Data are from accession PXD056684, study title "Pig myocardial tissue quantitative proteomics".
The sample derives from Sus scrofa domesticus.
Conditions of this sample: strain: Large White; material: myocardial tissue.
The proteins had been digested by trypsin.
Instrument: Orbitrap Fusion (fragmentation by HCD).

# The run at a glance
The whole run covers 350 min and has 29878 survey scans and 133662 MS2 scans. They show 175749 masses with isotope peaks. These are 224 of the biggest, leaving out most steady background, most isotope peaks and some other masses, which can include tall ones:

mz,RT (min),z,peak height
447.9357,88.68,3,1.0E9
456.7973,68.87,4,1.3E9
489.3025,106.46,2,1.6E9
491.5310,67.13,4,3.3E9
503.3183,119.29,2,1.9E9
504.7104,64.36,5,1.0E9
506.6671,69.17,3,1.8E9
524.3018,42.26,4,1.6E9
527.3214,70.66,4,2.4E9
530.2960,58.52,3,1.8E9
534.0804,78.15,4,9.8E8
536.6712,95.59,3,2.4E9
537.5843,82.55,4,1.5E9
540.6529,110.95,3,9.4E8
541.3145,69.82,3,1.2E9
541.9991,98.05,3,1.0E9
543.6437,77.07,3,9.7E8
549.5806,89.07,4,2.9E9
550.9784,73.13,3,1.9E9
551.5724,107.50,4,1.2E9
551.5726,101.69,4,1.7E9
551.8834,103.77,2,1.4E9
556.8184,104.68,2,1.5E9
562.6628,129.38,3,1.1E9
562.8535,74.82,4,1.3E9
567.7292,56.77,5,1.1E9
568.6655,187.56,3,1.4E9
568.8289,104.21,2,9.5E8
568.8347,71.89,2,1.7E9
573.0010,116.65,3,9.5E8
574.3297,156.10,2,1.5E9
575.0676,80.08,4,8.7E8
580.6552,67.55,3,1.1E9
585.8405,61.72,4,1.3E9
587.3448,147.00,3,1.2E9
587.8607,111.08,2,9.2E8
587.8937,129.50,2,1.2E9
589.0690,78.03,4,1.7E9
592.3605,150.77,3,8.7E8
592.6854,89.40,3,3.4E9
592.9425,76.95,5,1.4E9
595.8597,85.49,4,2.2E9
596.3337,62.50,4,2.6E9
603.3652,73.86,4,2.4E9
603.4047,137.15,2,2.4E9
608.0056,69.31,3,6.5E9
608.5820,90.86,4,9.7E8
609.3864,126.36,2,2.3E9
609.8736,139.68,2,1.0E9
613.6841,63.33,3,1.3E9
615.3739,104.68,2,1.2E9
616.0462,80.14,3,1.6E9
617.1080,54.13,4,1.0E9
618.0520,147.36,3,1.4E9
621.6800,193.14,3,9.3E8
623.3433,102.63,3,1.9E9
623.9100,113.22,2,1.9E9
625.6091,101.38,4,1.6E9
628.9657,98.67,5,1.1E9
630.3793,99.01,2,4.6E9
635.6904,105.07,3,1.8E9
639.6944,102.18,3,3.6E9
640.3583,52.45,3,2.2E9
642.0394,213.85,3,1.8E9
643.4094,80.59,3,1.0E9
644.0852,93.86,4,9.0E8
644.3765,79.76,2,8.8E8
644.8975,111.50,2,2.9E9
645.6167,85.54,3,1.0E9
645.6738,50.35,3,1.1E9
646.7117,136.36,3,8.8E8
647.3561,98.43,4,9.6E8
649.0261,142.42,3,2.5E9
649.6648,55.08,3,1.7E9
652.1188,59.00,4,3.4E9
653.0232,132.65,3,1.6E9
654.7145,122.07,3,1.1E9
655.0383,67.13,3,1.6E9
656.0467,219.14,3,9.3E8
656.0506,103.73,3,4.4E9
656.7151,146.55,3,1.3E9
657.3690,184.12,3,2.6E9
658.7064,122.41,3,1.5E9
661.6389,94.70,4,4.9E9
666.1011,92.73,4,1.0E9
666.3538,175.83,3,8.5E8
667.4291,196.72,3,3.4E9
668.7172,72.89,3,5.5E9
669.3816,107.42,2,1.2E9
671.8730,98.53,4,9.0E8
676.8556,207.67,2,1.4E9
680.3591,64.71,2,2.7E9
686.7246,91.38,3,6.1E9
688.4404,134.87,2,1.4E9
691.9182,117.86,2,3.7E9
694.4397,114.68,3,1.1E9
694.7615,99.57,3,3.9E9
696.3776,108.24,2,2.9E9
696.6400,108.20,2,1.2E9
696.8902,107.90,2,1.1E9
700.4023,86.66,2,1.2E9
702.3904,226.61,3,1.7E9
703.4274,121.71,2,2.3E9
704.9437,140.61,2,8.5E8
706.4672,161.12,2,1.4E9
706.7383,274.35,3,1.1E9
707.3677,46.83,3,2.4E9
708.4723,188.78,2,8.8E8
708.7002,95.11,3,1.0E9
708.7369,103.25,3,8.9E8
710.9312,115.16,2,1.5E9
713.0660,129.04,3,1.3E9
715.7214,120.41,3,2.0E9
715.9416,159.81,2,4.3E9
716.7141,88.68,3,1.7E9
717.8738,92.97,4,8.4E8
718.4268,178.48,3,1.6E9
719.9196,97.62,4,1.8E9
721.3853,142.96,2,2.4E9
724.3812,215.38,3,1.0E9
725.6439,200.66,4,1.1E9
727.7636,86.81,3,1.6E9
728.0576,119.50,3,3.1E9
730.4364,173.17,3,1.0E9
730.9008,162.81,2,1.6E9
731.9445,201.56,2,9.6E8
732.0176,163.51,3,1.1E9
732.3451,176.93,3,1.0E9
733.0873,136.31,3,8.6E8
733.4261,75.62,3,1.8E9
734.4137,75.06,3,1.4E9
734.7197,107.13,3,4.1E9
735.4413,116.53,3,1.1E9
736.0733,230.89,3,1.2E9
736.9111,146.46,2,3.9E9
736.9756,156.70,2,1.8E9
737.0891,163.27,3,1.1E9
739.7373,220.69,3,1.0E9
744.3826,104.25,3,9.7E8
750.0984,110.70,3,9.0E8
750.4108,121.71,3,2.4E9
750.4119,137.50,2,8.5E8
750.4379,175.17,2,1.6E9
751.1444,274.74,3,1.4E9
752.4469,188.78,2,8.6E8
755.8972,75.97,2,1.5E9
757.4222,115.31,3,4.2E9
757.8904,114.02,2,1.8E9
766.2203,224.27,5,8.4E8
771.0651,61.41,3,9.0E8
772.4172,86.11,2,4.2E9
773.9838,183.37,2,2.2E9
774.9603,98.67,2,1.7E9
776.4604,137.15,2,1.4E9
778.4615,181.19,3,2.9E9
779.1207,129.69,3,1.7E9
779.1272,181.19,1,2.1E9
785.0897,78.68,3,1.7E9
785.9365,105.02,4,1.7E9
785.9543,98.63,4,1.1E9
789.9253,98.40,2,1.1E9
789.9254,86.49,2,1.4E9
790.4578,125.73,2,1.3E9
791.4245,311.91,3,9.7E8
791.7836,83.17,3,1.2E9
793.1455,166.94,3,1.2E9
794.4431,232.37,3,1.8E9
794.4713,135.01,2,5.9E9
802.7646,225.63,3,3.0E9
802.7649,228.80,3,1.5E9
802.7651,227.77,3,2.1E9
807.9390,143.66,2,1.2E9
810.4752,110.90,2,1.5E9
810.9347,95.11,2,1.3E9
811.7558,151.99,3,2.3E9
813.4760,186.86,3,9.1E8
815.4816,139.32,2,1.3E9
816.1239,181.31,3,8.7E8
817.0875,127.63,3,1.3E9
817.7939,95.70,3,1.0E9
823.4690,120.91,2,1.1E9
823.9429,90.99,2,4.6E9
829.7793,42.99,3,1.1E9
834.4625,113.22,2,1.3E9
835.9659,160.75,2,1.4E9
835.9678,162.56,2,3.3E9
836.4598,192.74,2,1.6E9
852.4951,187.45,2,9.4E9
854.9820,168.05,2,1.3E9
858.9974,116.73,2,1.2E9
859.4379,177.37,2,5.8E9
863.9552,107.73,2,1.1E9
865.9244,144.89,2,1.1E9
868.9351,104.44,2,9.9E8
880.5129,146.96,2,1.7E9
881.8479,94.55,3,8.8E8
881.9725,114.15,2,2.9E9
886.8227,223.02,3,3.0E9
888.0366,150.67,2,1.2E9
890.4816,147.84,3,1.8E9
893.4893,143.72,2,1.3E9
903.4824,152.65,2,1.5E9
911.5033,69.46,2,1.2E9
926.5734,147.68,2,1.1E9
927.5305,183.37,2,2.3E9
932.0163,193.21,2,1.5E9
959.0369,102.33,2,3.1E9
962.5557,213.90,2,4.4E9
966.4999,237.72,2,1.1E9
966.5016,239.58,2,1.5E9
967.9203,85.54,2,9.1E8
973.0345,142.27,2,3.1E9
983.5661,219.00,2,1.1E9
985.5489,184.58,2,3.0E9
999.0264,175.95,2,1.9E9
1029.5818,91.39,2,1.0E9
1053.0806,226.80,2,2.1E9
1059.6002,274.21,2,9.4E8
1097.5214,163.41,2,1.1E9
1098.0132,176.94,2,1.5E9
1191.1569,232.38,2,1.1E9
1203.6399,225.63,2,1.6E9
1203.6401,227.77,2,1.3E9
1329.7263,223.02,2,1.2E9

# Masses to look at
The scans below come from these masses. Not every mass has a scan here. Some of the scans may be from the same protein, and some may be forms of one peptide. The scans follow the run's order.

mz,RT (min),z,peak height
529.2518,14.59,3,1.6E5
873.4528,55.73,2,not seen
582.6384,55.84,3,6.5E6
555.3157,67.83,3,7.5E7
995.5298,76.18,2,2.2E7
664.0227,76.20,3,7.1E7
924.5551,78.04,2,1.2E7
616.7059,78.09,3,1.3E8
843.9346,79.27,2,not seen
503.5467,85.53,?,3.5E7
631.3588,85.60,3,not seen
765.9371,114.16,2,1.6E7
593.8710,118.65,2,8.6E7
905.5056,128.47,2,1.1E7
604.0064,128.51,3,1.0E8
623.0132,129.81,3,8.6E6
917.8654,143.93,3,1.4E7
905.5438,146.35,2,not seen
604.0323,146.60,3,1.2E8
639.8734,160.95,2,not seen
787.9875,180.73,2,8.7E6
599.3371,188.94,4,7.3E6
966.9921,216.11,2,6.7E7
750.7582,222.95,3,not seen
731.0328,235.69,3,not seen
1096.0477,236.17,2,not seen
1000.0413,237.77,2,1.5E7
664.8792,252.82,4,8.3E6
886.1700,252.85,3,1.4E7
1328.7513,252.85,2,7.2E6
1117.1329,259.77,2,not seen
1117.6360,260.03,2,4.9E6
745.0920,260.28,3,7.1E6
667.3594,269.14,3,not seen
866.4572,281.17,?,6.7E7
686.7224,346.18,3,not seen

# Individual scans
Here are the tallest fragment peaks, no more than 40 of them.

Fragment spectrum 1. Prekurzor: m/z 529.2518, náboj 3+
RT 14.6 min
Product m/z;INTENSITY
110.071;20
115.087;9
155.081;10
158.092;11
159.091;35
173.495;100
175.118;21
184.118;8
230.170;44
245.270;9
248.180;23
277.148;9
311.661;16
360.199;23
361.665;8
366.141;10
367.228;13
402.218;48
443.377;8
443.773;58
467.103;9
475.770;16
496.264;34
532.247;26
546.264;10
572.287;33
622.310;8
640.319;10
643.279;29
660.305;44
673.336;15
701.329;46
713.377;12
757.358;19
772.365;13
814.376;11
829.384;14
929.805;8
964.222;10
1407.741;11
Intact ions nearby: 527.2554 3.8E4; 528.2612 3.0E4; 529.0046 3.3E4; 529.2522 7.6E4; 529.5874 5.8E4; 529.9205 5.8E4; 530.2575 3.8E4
Leading candidate: (tmt)-GDP(ox)GEAGPQGDQGR
ID confidence: moderate
Ion assignments:
mz,ion
402.218,b2
701.329,b5
230.170,intact tag
660.305,y6
572.287,b4
643.279,y6-NH3
532.247,y5
360.199,y3
175.118,y1
757.358,y7
673.336,a5
829.384,b7
772.365,b6
158.092,y1-NH3
814.376,y8

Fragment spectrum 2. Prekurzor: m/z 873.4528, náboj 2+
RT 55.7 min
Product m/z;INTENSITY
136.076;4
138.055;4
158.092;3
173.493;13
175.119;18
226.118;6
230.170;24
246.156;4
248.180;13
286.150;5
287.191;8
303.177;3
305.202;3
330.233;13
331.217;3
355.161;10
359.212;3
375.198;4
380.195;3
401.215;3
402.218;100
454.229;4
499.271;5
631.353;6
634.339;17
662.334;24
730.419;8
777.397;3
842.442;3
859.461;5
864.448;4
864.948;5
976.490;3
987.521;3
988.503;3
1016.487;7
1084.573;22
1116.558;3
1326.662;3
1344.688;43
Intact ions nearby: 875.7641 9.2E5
Leading candidate: (tmt)-GDPYPQEVGATVQR
ID confidence: very strong
Ion assignments:
mz,ion
402.218,b2
662.334,b4
230.170,intact tag
1084.573,y10
175.119,y1
634.339,a4
355.161,internal-PQE
730.419,y7
287.191,b1
1016.487,b7
226.118,internal-PQ
631.353,y6
286.150,y2-NH3
864.948,parent-NH3 2+
499.271,b3
859.461,y8
136.076,imm(Y)
454.229,internal-PQEV
864.448,parent-H2O 2+
987.521,y9
842.442,y8-NH3
158.092,y1-NH3
303.177,y2
1326.662,b11-H2O

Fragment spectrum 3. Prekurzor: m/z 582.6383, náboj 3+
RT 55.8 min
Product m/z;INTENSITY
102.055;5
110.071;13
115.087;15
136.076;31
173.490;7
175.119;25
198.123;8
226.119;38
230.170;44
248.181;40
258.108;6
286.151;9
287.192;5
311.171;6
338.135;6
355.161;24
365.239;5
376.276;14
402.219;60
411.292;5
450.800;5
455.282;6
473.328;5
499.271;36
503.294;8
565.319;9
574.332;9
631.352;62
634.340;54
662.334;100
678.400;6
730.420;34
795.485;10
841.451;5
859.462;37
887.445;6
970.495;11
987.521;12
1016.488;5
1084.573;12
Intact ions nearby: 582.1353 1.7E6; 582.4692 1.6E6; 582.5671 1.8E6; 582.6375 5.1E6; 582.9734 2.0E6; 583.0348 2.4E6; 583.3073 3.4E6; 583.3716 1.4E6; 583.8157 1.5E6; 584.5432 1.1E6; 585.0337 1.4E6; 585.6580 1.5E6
The same neutral mass as scan 2, in a different charge state and at about the same time. Shared peaks include scan 2's b4, b7, y1, y6, y7, y8, y9 and y10.
Leading candidate: (tmt)-GDPYPQEVGATVQR
ID confidence: very strong
Ion assignments:
mz,ion
662.334,b4
631.352,y6
402.219,b2
634.340,a4
230.170,intact tag
226.119,internal-PQ
859.462,y8
499.271,b3
730.420,y7
136.076,imm(Y)
175.119,y1
355.161,internal-PQE
1084.573,y10
987.521,y9
970.495,y9-NH3
286.151,y2-NH3
574.332,y5
198.123,internal-PQ-CO
503.294,y4
887.445,b6
258.108,internal-QE
287.192,b1
1016.488,b7
102.055,imm(E)
841.451,y8-H2O

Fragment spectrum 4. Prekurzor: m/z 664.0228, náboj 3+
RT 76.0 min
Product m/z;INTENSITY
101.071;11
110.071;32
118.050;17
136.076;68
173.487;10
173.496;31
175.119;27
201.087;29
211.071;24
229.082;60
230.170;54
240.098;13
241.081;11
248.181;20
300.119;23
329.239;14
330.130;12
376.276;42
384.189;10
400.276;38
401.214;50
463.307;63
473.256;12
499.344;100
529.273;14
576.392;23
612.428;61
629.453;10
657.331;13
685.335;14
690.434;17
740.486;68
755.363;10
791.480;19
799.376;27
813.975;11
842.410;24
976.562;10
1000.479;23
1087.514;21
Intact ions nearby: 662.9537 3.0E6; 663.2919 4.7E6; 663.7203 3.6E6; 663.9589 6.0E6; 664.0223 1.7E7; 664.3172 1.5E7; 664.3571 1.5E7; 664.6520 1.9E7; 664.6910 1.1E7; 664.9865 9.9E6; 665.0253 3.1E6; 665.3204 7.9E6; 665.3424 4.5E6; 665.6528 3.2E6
Leading candidate: (tmt)-VAVLQYSGTGQQQPER
ID confidence: very strong
Ion assignments:
mz,ion
499.344,b3
740.486,b5
136.076,imm(Y)
612.428,b4
230.170,intact tag
401.214,y3
400.276,b2
175.119,y1
842.410,y7
1000.479,y9
1087.514,y10
329.239,b1
529.273,y4
657.331,y5
101.071,imm(Q)
384.189,y3-NH3

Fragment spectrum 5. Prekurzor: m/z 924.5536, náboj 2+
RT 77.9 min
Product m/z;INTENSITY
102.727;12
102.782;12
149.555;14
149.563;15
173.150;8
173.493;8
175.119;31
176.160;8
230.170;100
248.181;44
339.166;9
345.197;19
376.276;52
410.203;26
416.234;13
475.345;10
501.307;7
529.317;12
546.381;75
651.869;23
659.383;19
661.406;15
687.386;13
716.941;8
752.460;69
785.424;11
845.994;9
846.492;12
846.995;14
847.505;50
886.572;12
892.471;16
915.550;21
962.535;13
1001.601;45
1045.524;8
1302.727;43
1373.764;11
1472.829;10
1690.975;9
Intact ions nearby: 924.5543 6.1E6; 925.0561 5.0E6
Leading candidate: (tmt)-DALK(tmt)DSVDAVK(tmt)
ID confidence: very strong
Ion assignments:
mz,ion
230.170,intact tag
546.381,y3
752.460,y10 2+
376.276,y1
847.505,y6
1001.601,b5
1302.727,b8
651.869,b8 2+
915.550,parent-H2O 2+
345.197,b1
661.406,y4
687.386,b9 2+
962.535,y7
416.234,b2
529.317,b3
886.572,b4
1373.764,b9
475.345,y2
1472.829,b10
716.941,y9 2+
501.307,b5 2+

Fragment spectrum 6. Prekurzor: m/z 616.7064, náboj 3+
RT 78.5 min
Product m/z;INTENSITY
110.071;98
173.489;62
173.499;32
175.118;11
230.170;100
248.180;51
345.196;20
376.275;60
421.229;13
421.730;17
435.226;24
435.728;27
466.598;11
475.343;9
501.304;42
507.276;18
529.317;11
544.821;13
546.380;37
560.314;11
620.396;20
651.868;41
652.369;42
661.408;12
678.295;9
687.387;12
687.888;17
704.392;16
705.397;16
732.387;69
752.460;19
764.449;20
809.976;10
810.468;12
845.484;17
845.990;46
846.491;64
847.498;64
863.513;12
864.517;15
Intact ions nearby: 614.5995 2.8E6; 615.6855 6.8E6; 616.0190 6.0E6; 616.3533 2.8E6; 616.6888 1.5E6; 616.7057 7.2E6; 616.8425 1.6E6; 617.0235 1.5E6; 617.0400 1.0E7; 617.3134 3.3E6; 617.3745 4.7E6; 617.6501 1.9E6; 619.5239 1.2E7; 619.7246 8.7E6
Same neutral mass as scan 5, in a different charge state. Shared peaks include scan 5's b5 2+, b8 2+, b9 2+, y1, y2, y3, y4 and y10 2+.
Leading candidate: (tmt)-DALK(tmt)DSVDAVK(tmt)
ID confidence: very strong
Ion assignments:
mz,ion
230.170,intact tag
376.275,y1
501.304,b5 2+
652.369,b8 2+ 13C
651.868,b8 2+
546.380,y3
345.196,b1
752.460,y10 2+
687.888,b9 2+ 13C
544.821,b6 2+
687.387,b9 2+
661.408,y4
529.317,b3
475.343,y2
Likely co-fragmented peptide: (tmt)-YGGPQHIVGSPFK(tmt)/3 at m/z 615.68, with b3 507.276, y3 620.396, b5 732.387, y5 764.449, y6 863.513

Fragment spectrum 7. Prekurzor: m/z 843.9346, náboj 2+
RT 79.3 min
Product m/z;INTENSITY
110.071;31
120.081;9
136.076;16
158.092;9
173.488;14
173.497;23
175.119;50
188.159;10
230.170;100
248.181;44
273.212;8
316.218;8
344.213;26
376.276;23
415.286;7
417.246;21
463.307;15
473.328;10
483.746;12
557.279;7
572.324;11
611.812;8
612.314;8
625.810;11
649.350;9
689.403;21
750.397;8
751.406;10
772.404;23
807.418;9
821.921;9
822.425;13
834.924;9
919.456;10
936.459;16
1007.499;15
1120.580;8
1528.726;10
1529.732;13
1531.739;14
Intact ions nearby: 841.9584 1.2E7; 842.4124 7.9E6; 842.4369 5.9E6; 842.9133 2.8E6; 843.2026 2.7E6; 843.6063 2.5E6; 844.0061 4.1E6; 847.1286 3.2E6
Leading candidate: (tmt)-GGGTFTGEALQYTR
ID confidence: very strong
Ion assignments:
mz,ion
230.170,intact tag
175.119,y1
344.213,b2
136.076,imm(Y)
936.459,b8
1007.499,b9
751.406,y6
919.456,y8-H2O
120.081,imm(F)
158.092,y1-NH3
834.924,parent-H2O 2+
807.418,b7
649.350,b5
750.397,b6
1120.580,b10
316.218,a2

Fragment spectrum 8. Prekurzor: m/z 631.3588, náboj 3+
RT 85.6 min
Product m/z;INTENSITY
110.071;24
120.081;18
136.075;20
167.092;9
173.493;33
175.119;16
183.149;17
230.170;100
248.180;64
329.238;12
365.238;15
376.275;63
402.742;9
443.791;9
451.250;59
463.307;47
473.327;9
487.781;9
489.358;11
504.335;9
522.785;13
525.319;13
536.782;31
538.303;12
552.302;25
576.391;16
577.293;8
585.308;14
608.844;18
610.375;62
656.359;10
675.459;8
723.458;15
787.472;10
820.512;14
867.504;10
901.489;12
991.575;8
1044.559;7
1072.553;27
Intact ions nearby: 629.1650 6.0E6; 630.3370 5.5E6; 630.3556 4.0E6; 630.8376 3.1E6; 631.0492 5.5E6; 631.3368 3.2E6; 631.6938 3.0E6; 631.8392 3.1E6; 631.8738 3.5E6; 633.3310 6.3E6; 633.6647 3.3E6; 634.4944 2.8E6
Leading candidate: (tmt)-RAESLN(deam)GNPLFSK(tmt)
ID confidence: strong
Ion assignments:
mz,ion
230.170,intact tag
376.275,y1
610.375,y3
451.250,b6 2+
463.307,y2
536.782,b8 2+
1072.553,b8
120.081,imm(F)
723.458,y4
585.308,b9 2+
820.512,y5
901.489,b6
656.359,b4-NH3
487.781,y7-NH3 2+
991.575,y7
1044.559,a8

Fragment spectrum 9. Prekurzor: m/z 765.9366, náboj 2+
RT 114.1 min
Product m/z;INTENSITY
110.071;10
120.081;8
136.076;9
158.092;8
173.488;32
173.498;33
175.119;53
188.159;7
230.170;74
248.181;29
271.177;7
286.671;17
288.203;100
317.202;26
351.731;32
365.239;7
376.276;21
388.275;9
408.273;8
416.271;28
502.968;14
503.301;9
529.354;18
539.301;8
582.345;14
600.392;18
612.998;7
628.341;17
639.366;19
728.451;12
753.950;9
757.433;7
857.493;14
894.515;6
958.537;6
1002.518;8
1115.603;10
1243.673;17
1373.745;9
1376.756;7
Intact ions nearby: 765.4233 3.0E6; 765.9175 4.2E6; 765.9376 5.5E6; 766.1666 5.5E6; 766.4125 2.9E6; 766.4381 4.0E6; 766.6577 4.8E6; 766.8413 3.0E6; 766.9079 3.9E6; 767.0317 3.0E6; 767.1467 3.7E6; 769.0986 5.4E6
Leading candidate: (tmt)-SVLAQETLGDLR
ID confidence: very strong
Ion assignments:
mz,ion
288.203,y2
230.170,intact tag
175.119,y1
416.271,b2
317.202,b1
529.354,b3
600.392,b4
1243.673,b10
857.493,b6
728.451,b5
1115.603,y10
388.275,a2
1002.518,y9
158.092,y1-NH3
271.177,y2-NH3
958.537,b7

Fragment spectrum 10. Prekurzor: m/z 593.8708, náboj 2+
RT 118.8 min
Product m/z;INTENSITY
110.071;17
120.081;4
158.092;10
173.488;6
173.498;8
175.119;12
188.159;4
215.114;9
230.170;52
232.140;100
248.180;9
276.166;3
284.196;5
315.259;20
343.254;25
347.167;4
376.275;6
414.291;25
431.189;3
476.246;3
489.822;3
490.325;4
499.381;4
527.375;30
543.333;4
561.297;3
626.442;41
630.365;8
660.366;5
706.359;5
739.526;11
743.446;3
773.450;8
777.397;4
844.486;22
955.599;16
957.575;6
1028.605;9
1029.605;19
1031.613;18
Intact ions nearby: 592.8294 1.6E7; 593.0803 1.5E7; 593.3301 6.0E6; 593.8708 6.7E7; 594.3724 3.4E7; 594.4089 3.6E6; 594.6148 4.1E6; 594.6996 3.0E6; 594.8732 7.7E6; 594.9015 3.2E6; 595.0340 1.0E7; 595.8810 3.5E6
Leading candidate: (tmt)-IALVITDGR
ID confidence: very strong
Ion assignments:
mz,ion
232.140,y2
230.170,intact tag
626.442,b4
527.375,b3
414.291,b2
343.254,b1
844.486,y8
315.259,a1
955.599,b7
175.119,y1
739.526,b5
158.092,y1-NH3
215.114,y2-NH3
773.450,y7
660.366,y6
284.196,internal-ALV
347.167,y3
499.381,a3
561.297,y5
431.189,y4-NH3

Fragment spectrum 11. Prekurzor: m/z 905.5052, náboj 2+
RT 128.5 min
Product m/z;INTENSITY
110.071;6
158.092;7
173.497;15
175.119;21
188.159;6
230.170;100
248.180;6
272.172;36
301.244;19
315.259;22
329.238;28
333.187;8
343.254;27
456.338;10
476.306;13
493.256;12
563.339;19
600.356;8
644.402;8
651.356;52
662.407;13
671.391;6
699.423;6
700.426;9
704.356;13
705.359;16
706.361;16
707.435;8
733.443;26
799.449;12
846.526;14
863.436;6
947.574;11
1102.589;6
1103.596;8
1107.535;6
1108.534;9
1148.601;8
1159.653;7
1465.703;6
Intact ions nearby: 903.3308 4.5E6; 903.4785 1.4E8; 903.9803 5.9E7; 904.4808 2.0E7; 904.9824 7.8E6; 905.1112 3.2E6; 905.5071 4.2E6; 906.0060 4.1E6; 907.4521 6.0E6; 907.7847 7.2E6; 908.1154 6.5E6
Leading candidate: (tmt)-VFSVAITPDHLEPR
ID confidence: very strong
Ion assignments:
mz,ion
230.170,intact tag
651.356,y5
272.172,y2
329.238,b1
733.443,b5
175.119,y1
301.244,a1
563.339,b3
846.526,b6
476.306,b2
662.407,b4
947.574,b7
644.402,b4-H2O
1148.601,y10
158.092,y1-NH3
1159.653,b9
863.436,y7
110.071,imm(H)

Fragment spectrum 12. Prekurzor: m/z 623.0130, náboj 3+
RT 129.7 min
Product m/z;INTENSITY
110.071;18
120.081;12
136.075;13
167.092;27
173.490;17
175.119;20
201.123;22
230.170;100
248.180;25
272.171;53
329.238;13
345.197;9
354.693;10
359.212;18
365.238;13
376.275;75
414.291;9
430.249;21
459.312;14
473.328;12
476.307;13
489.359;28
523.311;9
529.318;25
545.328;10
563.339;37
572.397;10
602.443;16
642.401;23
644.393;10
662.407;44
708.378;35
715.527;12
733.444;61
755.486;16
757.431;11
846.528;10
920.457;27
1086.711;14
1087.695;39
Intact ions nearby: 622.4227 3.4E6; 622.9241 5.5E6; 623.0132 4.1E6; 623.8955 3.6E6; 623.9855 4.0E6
Relative to scan 11, the neutral mass is about 57.02 Da heavier. Shared peaks include scan 11's b1, b2, b3, b4, b5, b6, y1 and y2. Shifted by that mass: scan 11's y5 to 708.378, y7 to 920.457.
Leading candidate: (tmt)-VFSVAITPDH(cam)LEPR
ID confidence: moderate
Ion assignments:
mz,ion
230.170,intact tag
733.444,b5
272.171,y2
662.407,b4
563.339,b3
708.378,y5
920.457,y7
175.119,y1
110.071,imm(H)
476.307,b2
329.238,b1
120.081,imm(F)
846.528,b6
354.693,y5 2+
644.393,b4-H2O
545.328,b3-H2O

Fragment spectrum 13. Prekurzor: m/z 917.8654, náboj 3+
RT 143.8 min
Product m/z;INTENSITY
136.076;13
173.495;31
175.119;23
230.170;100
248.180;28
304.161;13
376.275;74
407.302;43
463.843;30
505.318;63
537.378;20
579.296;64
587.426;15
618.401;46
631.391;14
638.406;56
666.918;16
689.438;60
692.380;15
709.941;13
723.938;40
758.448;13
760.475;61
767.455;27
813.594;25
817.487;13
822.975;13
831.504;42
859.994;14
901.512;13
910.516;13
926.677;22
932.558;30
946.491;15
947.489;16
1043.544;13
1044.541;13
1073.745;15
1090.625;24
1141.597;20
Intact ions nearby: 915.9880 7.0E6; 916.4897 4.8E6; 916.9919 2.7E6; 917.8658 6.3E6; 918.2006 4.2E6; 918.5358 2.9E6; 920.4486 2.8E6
Leading candidate: (tmt)-K(tmt)LLLFSDGNSQGTTAAAIEK(tmt)
ID confidence: very strong
Ion assignments:
mz,ion
230.170,intact tag
376.275,y1
505.318,y2
760.475,y5
689.438,y4
638.406,b7 2+
618.401,y3
407.302,b3 2+
831.504,y6
723.938,b9 2+
463.843,b4 2+
932.558,y7
767.455,b10 2+
813.594,b3
1090.625,y9
926.677,b4
537.378,b5 2+
666.918,b8 2+
1073.745,b5
587.426,b1
859.994,b12 2+
822.975,b11-NH3 2+
910.516,b13 2+
758.448,b10-H2O 2+
901.512,b13-H2O 2+

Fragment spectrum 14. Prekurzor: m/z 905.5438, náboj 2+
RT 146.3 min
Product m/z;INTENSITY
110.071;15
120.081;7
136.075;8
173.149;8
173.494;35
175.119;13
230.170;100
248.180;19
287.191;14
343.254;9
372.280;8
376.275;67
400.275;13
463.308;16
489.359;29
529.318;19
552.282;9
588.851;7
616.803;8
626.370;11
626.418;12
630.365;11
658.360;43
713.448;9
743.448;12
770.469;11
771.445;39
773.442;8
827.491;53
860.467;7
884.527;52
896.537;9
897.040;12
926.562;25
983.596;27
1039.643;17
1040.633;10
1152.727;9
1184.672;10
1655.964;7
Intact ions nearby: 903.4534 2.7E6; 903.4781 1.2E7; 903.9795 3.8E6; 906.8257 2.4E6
Leading candidate: (tmt)-GLEELLVGGSHLK(tmt)
ID confidence: very strong
Ion assignments:
mz,ion
230.170,intact tag
376.275,y1
827.491,y6
884.527,b6
658.360,b4
771.445,b5
489.359,y2
983.596,b7
926.562,y7
529.318,b3
1039.643,y8
110.071,imm(H)
287.191,b1
400.275,b2
897.040,parent-H2O 2+ 13C
626.418,y3
743.448,a5
630.365,a4
770.469,y5
1184.672,b10
896.537,parent-H2O 2+
713.448,y4
1152.727,y9
372.280,a2

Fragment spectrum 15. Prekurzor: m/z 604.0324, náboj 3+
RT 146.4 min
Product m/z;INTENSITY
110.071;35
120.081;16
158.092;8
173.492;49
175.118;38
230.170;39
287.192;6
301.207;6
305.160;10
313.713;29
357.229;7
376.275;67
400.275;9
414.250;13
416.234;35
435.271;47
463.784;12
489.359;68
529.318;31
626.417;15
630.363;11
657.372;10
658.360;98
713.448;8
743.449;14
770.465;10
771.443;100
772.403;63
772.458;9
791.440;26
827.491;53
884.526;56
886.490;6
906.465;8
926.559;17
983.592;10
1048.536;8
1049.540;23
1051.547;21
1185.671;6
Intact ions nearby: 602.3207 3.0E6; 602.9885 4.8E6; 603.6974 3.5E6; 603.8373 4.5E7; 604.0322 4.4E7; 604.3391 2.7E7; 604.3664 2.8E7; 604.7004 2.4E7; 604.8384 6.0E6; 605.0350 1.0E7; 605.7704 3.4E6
Same neutral mass as scan 14, in a different charge state and at about the same time. The peaks in common include scan 14's b7, y1, y2, y3, y4, y5, y6 and y7.
Leading candidate: (tmt)-GLEELLVGGSHLK(tmt)
ID confidence: very strong
Ion assignments:
mz,ion
771.443,b5
658.360,b4
489.359,y2
376.275,y1
884.526,b6
827.491,y6
230.170,intact tag
110.071,imm(H)
529.318,b3
313.713,y3 2+
926.559,y7
626.417,y3
743.449,a5
414.250,y6 2+
463.784,y7 2+
630.363,a4
770.465,y5
983.592,b7
400.275,b2
713.448,y4
357.229,y4 2+
287.192,b1
Likely co-fragmented peptide: (tmt)-ADLQDLFR/2 at m/z 603.84, with y1 175.118, b2 416.234, y3 435.271, b4 657.372, b5 772.403, y6 791.440, y7 906.465

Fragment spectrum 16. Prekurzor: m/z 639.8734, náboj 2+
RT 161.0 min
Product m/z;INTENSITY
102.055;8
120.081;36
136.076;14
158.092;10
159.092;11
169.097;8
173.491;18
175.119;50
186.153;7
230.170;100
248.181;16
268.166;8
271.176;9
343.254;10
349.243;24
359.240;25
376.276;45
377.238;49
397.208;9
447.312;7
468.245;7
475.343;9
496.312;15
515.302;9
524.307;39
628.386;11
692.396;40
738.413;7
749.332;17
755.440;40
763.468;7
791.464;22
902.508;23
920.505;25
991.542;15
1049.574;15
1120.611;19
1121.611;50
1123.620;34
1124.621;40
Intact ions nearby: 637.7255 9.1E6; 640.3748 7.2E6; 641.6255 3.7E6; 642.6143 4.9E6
Leading candidate: (tmt)-FFPAVEALR
ID confidence: very strong
Ion assignments:
mz,ion
230.170,intact tag
175.119,y1
377.238,b1
755.440,y7
692.396,b4
524.307,b2
120.081,imm(F)
359.240,y3
920.505,b6
349.243,a1
902.508,y8
791.464,b5
991.542,b7
496.312,a2
158.092,y1-NH3
271.176,y2-NH3
397.208,internal-PAVE
102.055,imm(E)
268.166,internal-PAV
169.097,internal-PA
763.468,a5
738.413,y7-NH3
468.245,internal-PAVEA

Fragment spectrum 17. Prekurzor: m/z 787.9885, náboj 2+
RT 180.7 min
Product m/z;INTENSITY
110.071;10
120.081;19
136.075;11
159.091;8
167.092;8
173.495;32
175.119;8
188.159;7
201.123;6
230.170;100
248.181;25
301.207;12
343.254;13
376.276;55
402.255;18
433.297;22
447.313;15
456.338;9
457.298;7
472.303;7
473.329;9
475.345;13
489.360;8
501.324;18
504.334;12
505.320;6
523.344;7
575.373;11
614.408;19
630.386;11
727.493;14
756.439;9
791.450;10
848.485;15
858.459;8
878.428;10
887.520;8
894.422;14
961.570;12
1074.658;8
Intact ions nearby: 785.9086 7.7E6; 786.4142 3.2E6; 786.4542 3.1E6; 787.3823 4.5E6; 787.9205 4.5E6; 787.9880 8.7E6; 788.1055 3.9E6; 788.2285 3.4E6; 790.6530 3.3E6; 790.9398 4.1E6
Leading candidate: (tmt)-ATVLLC(cam)LAAGK(tmt)
ID confidence: very strong
Ion assignments:
mz,ion
230.170,intact tag
376.276,y1
433.297,y2
614.408,b4
501.324,b3
402.255,b2
848.485,y6
727.493,b5
961.570,y7
504.334,y3
301.207,b1
575.373,y4
473.329,a3
887.520,b6
1074.658,y8

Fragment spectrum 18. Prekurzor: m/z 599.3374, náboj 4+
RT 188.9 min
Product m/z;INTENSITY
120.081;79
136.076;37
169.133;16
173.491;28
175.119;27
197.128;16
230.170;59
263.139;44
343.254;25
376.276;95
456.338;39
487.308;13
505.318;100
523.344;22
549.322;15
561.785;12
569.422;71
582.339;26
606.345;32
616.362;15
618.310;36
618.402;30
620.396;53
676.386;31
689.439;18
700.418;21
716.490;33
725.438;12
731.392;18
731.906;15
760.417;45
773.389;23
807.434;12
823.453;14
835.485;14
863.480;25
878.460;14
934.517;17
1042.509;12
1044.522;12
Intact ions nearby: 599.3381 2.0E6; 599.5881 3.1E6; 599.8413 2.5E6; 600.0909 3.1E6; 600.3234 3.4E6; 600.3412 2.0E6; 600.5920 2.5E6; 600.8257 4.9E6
Relative to scan 13, this peptide measures about 357.25 Da lighter. The peaks in common include that scan's y1, y2, y3 and y4. Shifted by that mass: that scan's b3 to 456.338 (b2 here), b4 to 569.422 (b3 here), b5 to 716.490 (b4 here).
Leading candidate: (tmt)-LLLFSDGNSQGTTAAAIEK(tmt)
ID confidence: strong
Ion assignments:
mz,ion
505.318,y2
376.276,y1
120.081,imm(F)
569.422,b3
230.170,intact tag
456.338,b2
716.490,b4
618.402,y3
343.254,b1
689.439,y4
487.308,y2-H2O
Likely co-fragmented peptide: (tmt)-SWDIFFR/2 at m/z 600.33, with y1 175.119, y4 582.339, b3 618.310, b4 731.392, b5 878.460

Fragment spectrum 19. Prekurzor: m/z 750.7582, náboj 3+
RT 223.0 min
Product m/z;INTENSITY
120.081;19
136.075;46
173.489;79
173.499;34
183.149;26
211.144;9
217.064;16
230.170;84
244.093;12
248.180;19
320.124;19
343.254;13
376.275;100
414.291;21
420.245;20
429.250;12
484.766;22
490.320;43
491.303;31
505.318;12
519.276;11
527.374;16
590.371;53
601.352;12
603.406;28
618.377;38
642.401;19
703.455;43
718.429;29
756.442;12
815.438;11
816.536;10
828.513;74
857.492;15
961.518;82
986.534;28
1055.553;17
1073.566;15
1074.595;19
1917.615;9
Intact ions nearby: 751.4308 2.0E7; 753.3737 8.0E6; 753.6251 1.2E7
Leading candidate: (tmt)-LFLDQDLM(ox)SLPIQNK(tmt) selected as M+1
ID confidence: very strong
Ion assignments:
mz,ion
376.275,y1
230.170,intact tag
961.518,b6
828.513,y5
490.320,b2
618.377,y3
718.429,b4
603.406,b3
120.081,imm(F)
1074.595,b7
343.254,b1
601.352,y3-NH3

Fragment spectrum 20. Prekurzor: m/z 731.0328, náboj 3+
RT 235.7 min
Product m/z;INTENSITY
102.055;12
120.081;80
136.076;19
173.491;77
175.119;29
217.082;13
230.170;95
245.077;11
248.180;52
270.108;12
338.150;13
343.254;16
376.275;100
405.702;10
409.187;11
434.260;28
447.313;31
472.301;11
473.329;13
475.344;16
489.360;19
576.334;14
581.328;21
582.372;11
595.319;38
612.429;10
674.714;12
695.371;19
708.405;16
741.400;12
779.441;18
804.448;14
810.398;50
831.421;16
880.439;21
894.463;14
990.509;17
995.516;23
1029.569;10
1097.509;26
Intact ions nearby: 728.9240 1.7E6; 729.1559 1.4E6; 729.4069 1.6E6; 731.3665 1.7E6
Leading candidate: (tmt)-GFFNDATDVTDALGYVTR
ID confidence: very strong
Ion assignments:
mz,ion
230.170,intact tag
120.081,imm(F)
810.398,b5
595.319,y5
175.119,y1
434.260,b2
1097.509,b8
995.516,y9
581.328,b3
136.076,imm(Y)
695.371,b4
779.441,y7
708.405,y6
894.463,y8
409.187,internal-FFN

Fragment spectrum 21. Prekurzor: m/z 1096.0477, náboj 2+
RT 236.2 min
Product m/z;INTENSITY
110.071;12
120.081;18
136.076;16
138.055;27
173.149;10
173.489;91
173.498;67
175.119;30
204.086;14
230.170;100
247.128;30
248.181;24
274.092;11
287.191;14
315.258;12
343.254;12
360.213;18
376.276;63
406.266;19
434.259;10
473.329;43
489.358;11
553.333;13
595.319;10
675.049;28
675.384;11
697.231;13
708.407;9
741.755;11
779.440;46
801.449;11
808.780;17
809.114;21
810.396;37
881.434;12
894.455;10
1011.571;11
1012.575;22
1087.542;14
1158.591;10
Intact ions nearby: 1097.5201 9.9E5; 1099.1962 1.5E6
Same neutral mass as scan 20, in a different charge state and at about the same time. Recurring here: that scan's b2, b5, y1, y5, y6 and y7.
Leading candidate: (tmt)-GFFNDATDVTDALGYVTR
ID confidence: very strong
Ion assignments:
mz,ion
230.170,intact tag
779.440,y7
810.396,b5
175.119,y1
406.266,a2
120.081,imm(F)
136.076,imm(Y)
287.191,b1
1087.542,parent-NH3 2+
553.333,a3
881.434,b6
434.259,b2
595.319,y5
708.407,y6

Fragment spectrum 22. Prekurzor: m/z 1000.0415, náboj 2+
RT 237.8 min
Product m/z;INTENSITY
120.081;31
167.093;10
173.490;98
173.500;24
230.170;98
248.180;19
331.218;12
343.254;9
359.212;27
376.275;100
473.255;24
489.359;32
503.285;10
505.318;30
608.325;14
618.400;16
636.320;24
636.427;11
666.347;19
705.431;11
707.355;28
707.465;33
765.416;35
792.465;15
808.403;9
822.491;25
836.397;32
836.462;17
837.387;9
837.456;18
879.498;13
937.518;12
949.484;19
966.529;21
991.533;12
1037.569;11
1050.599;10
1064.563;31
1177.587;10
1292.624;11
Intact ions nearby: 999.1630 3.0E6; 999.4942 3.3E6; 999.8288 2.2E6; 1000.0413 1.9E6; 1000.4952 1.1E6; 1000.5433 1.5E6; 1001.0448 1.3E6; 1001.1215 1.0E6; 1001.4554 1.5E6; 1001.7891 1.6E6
Leading candidate: (tmt)-ENYAELLDDAFLK(tmt)
ID confidence: very strong
Ion assignments:
mz,ion
376.275,y1
230.170,intact tag
707.465,y4
489.359,y2
836.397,b5
120.081,imm(F)
707.355,b4
359.212,b1
822.491,y5
636.320,b3
473.255,b2
949.484,b6
608.325,a3
937.518,y6
991.533,parent-NH3 2+
331.218,a1
1292.624,b9
636.427,y3
1177.587,b8
1050.599,y7
808.403,a5

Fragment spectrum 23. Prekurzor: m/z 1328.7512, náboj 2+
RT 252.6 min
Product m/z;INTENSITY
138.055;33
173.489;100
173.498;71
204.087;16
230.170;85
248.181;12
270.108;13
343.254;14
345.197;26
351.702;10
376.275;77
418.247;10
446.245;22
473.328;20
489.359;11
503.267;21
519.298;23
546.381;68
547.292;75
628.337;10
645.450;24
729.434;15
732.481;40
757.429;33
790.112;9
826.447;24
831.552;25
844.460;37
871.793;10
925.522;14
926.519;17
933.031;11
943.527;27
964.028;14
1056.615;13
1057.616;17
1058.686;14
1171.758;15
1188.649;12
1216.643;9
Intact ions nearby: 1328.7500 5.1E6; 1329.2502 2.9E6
Leading candidate: (tmt)-DTTPLSVLC(cam)GPDIQVVSVGIK(tmt)
ID confidence: very strong
Ion assignments:
mz,ion
230.170,intact tag
376.275,y1
547.292,b3
546.381,y3
732.481,y5
844.460,b6
757.429,b5
943.527,b7
345.197,b1
831.552,y6
645.450,y4
826.447,b6-H2O
519.298,a3
446.245,b2
1057.616,b8 13C
729.434,a5
1171.758,y9
925.522,b7-H2O
1058.686,y8
1056.615,b8
270.108,internal-GPD
1188.649,a9
489.359,y2
418.247,a2
1216.643,b9

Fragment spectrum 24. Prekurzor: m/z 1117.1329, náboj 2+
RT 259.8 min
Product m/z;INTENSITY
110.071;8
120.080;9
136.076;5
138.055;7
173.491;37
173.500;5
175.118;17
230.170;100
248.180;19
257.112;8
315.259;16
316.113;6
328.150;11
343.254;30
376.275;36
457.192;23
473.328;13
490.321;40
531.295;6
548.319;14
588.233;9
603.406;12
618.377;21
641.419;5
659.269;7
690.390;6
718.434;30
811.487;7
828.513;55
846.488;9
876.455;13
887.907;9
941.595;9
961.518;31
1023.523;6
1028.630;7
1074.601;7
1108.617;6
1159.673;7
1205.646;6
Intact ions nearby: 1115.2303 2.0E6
Leading candidate: (tmt)-LFLDQDLMSLPIQNK(tmt)
ID confidence: very strong
Ion assignments:
mz,ion
230.170,intact tag
828.513,y5
490.321,b2
376.275,y1
961.518,b6
343.254,b1
718.434,b4
618.377,y3
315.259,a1
603.406,b3
120.080,imm(F)
846.488,b5
941.595,y6
1028.630,y7
1074.601,b7
811.487,y5-NH3
1159.673,y8
1205.646,b8
1108.617,parent-NH3 2+

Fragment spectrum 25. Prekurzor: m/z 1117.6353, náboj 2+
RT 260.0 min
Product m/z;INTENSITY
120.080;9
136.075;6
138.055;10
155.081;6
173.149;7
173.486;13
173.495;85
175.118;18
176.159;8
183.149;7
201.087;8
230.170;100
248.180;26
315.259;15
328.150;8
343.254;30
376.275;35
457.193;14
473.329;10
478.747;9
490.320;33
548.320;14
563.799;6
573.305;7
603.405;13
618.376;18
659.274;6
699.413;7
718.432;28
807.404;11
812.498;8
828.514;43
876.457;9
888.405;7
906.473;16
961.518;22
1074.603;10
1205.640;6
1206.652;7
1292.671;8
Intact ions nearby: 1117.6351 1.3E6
Leading candidate: (tmt)-LFLDQDLMSLPIQNK(tmt) selected as M+1
ID confidence: very strong
Ion assignments:
mz,ion
230.170,intact tag
828.514,y5
376.275,y1
490.320,b2
343.254,b1
718.432,b4
961.518,b6
618.376,y3
315.259,a1
603.405,b3
1074.603,b7
120.080,imm(F)
1292.671,b9
1206.652,b8 13C
1205.640,b8

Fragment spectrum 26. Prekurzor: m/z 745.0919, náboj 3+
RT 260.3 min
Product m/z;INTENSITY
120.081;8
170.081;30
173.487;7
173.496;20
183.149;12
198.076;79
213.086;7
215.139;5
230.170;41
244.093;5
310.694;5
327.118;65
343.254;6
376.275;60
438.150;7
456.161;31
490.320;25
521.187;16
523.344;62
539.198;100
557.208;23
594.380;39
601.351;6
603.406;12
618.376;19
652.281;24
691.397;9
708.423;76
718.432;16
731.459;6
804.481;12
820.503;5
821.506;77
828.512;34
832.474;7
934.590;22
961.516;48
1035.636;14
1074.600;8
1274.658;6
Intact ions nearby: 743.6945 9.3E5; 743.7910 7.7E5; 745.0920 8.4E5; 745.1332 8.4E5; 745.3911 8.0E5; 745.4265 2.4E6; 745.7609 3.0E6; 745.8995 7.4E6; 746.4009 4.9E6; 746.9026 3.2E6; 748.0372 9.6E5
Same neutral mass as scan 24, at another charge. Shared peaks include scan 24's b2, b3, b4, b6, b7, y1, y3 and y5.
Leading candidate: (tmt)-LFLDQDLMSLPIQNK(tmt)
ID confidence: very strong
Ion assignments:
mz,ion
376.275,y1
961.516,b6
230.170,intact tag
828.512,y5
490.320,b2
618.376,y3
718.432,b4
603.406,b3
120.081,imm(F)
1074.600,b7
731.459,y4
601.351,y3-NH3
343.254,b1
1274.658,b9-H2O

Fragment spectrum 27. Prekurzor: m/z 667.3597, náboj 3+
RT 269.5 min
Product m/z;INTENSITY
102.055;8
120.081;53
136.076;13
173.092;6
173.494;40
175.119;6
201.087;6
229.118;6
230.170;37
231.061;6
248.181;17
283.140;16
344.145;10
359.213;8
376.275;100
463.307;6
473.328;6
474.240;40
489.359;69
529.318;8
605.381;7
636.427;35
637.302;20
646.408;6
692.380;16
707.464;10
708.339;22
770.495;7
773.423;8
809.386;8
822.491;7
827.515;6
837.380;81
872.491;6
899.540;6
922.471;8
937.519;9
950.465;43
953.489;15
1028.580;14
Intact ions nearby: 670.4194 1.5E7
Against scan 22, the neutral mass is about 0.99 Da heavier. Recurring here: that scan's b1, y1, y2, y3, y4, y5 and y6. Moved by the same mass: scan 22's b2 to 474.240, b3 to 637.302, b4 to 708.339, b5 to 837.380, b6 to 950.465.
Leading candidate: (tmt)-EN(deam)YAELLDDAFLK(tmt)
ID confidence: very strong
Ion assignments:
mz,ion
376.275,y1
837.380,b5
489.359,y2
120.081,imm(F)
950.465,b6
474.240,b2
230.170,intact tag
636.427,y3
708.339,b4
637.302,b3
136.076,imm(Y)
344.145,internal-LDD
707.464,y4
937.519,y6
102.055,imm(E)
359.213,b1
922.471,a6
809.386,a5
822.491,y5
173.092,internal-AE-CO
229.118,internal-LD
201.087,internal-AE
231.061,internal-DD

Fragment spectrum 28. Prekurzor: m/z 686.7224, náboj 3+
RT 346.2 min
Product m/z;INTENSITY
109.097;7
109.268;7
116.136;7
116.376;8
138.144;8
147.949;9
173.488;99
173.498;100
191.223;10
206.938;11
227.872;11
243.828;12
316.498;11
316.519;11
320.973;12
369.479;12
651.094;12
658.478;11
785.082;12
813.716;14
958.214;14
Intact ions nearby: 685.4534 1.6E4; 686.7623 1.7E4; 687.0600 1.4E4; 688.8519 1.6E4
Leading candidate: unidentified

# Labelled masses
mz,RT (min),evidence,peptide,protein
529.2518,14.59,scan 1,(tmt)-GDP(ox)GEAGPQGDQGR (uncertain),"Collagen alpha-1(VI) chain (A0A480QX91), if the peptide is right"
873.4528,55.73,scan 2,(tmt)-GDPYPQEVGATVQR,FECH
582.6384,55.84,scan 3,(tmt)-GDPYPQEVGATVQR,FECH
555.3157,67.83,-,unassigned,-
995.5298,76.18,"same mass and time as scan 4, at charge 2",(tmt)-VAVLQYSGTGQQQPER,Collagen alpha-1(VI) chain (A0A480QX91)
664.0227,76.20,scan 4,(tmt)-VAVLQYSGTGQQQPER,Collagen alpha-1(VI) chain (A0A480QX91)
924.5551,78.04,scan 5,(tmt)-DALK(tmt)DSVDAVK(tmt),Collagen alpha-1(VI) chain (A0A480QX91)
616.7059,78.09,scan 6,(tmt)-DALK(tmt)DSVDAVK(tmt),Collagen alpha-1(VI) chain (A0A480QX91)
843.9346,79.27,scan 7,(tmt)-GGGTFTGEALQYTR,Collagen alpha-1(VI) chain (A0A480QX91)
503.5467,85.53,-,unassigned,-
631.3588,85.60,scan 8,(tmt)-RAESLN(deam)GNPLFSK(tmt),FECH
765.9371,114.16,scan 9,(tmt)-SVLAQETLGDLR,DHDH
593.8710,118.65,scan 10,(tmt)-IALVITDGR,Collagen alpha-1(VI) chain (A0A480QX91)
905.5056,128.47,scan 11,(tmt)-VFSVAITPDHLEPR,Collagen alpha-1(VI) chain (A0A480QX91)
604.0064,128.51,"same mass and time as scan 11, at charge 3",(tmt)-VFSVAITPDHLEPR,Collagen alpha-1(VI) chain (A0A480QX91)
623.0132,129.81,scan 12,(tmt)-VFSVAITPDH(cam)LEPR (uncertain),"Collagen alpha-1(VI) chain (A0A480QX91), if the peptide is right"
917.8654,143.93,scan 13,(tmt)-K(tmt)LLLFSDGNSQGTTAAAIEK(tmt),Collagen alpha-1(VI) chain (A0A480QX91)
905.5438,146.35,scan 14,(tmt)-GLEELLVGGSHLK(tmt),Collagen alpha-1(VI) chain (A0A480QX91)
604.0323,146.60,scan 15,(tmt)-GLEELLVGGSHLK(tmt),Collagen alpha-1(VI) chain (A0A480QX91)
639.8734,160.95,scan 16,(tmt)-FFPAVEALR,DHDH
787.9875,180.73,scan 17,(tmt)-ATVLLC(cam)LAAGK(tmt),DHDH
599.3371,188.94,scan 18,(tmt)-LLLFSDGNSQGTTAAAIEK(tmt),Collagen alpha-1(VI) chain (A0A480QX91)
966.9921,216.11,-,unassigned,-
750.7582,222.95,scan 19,(tmt)-LFLDQDLM(ox)SLPIQNK(tmt) selected as M+1,FECH
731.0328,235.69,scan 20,(tmt)-GFFNDATDVTDALGYVTR,Collagen alpha-1(VI) chain (A0A480QX91)
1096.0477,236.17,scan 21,(tmt)-GFFNDATDVTDALGYVTR,Collagen alpha-1(VI) chain (A0A480QX91)
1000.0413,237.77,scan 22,(tmt)-ENYAELLDDAFLK(tmt),Collagen alpha-1(VI) chain (A0A480QX91)
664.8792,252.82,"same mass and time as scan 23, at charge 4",(tmt)-DTTPLSVLC(cam)GPDIQVVSVGIK(tmt),Collagen alpha-1(VI) chain (A0A480QX91)
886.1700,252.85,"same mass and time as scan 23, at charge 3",(tmt)-DTTPLSVLC(cam)GPDIQVVSVGIK(tmt),Collagen alpha-1(VI) chain (A0A480QX91)
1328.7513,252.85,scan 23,(tmt)-DTTPLSVLC(cam)GPDIQVVSVGIK(tmt),Collagen alpha-1(VI) chain (A0A480QX91)
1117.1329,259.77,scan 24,(tmt)-LFLDQDLMSLPIQNK(tmt),FECH
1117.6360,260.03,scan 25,(tmt)-LFLDQDLMSLPIQNK(tmt) selected as M+1,FECH
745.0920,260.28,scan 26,(tmt)-LFLDQDLMSLPIQNK(tmt),FECH
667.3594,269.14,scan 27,(tmt)-EN(deam)YAELLDDAFLK(tmt),Collagen alpha-1(VI) chain (A0A480QX91)
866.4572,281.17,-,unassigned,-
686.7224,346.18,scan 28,unassigned,-

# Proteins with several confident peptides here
- Scans 2, 3, 8, 19, 24, 25 and 26: 3 peptides of Ferrochelatase (FECH, D0G7F9). These scans cover residues 90-104, 271-284 and 365-377 of its 421 residues.
- Scans 4, 5, 6, 7, 10, 11, 13, 14, 15, 18, 20, 21, 22, 23 and 27: 11 peptides of Collagen alpha-1(VI) chain (A0A480QX91). These scans cover residues 111-121, 136-148, 186-199, 820-833, 845-853, 859-879, 912-924, 994-1009, 1029-1046 and 1059-1078 of its 1149 residues. Scans 1 and 12 may belong here too.
- Scans 9, 16 and 17: 3 peptides of Trans-1,2-dihydrobenzene-1,2-diol dehydrogenase (DHDH, Q9TV69). These scans cover residues 81-91 and 128-148 of its 335 residues.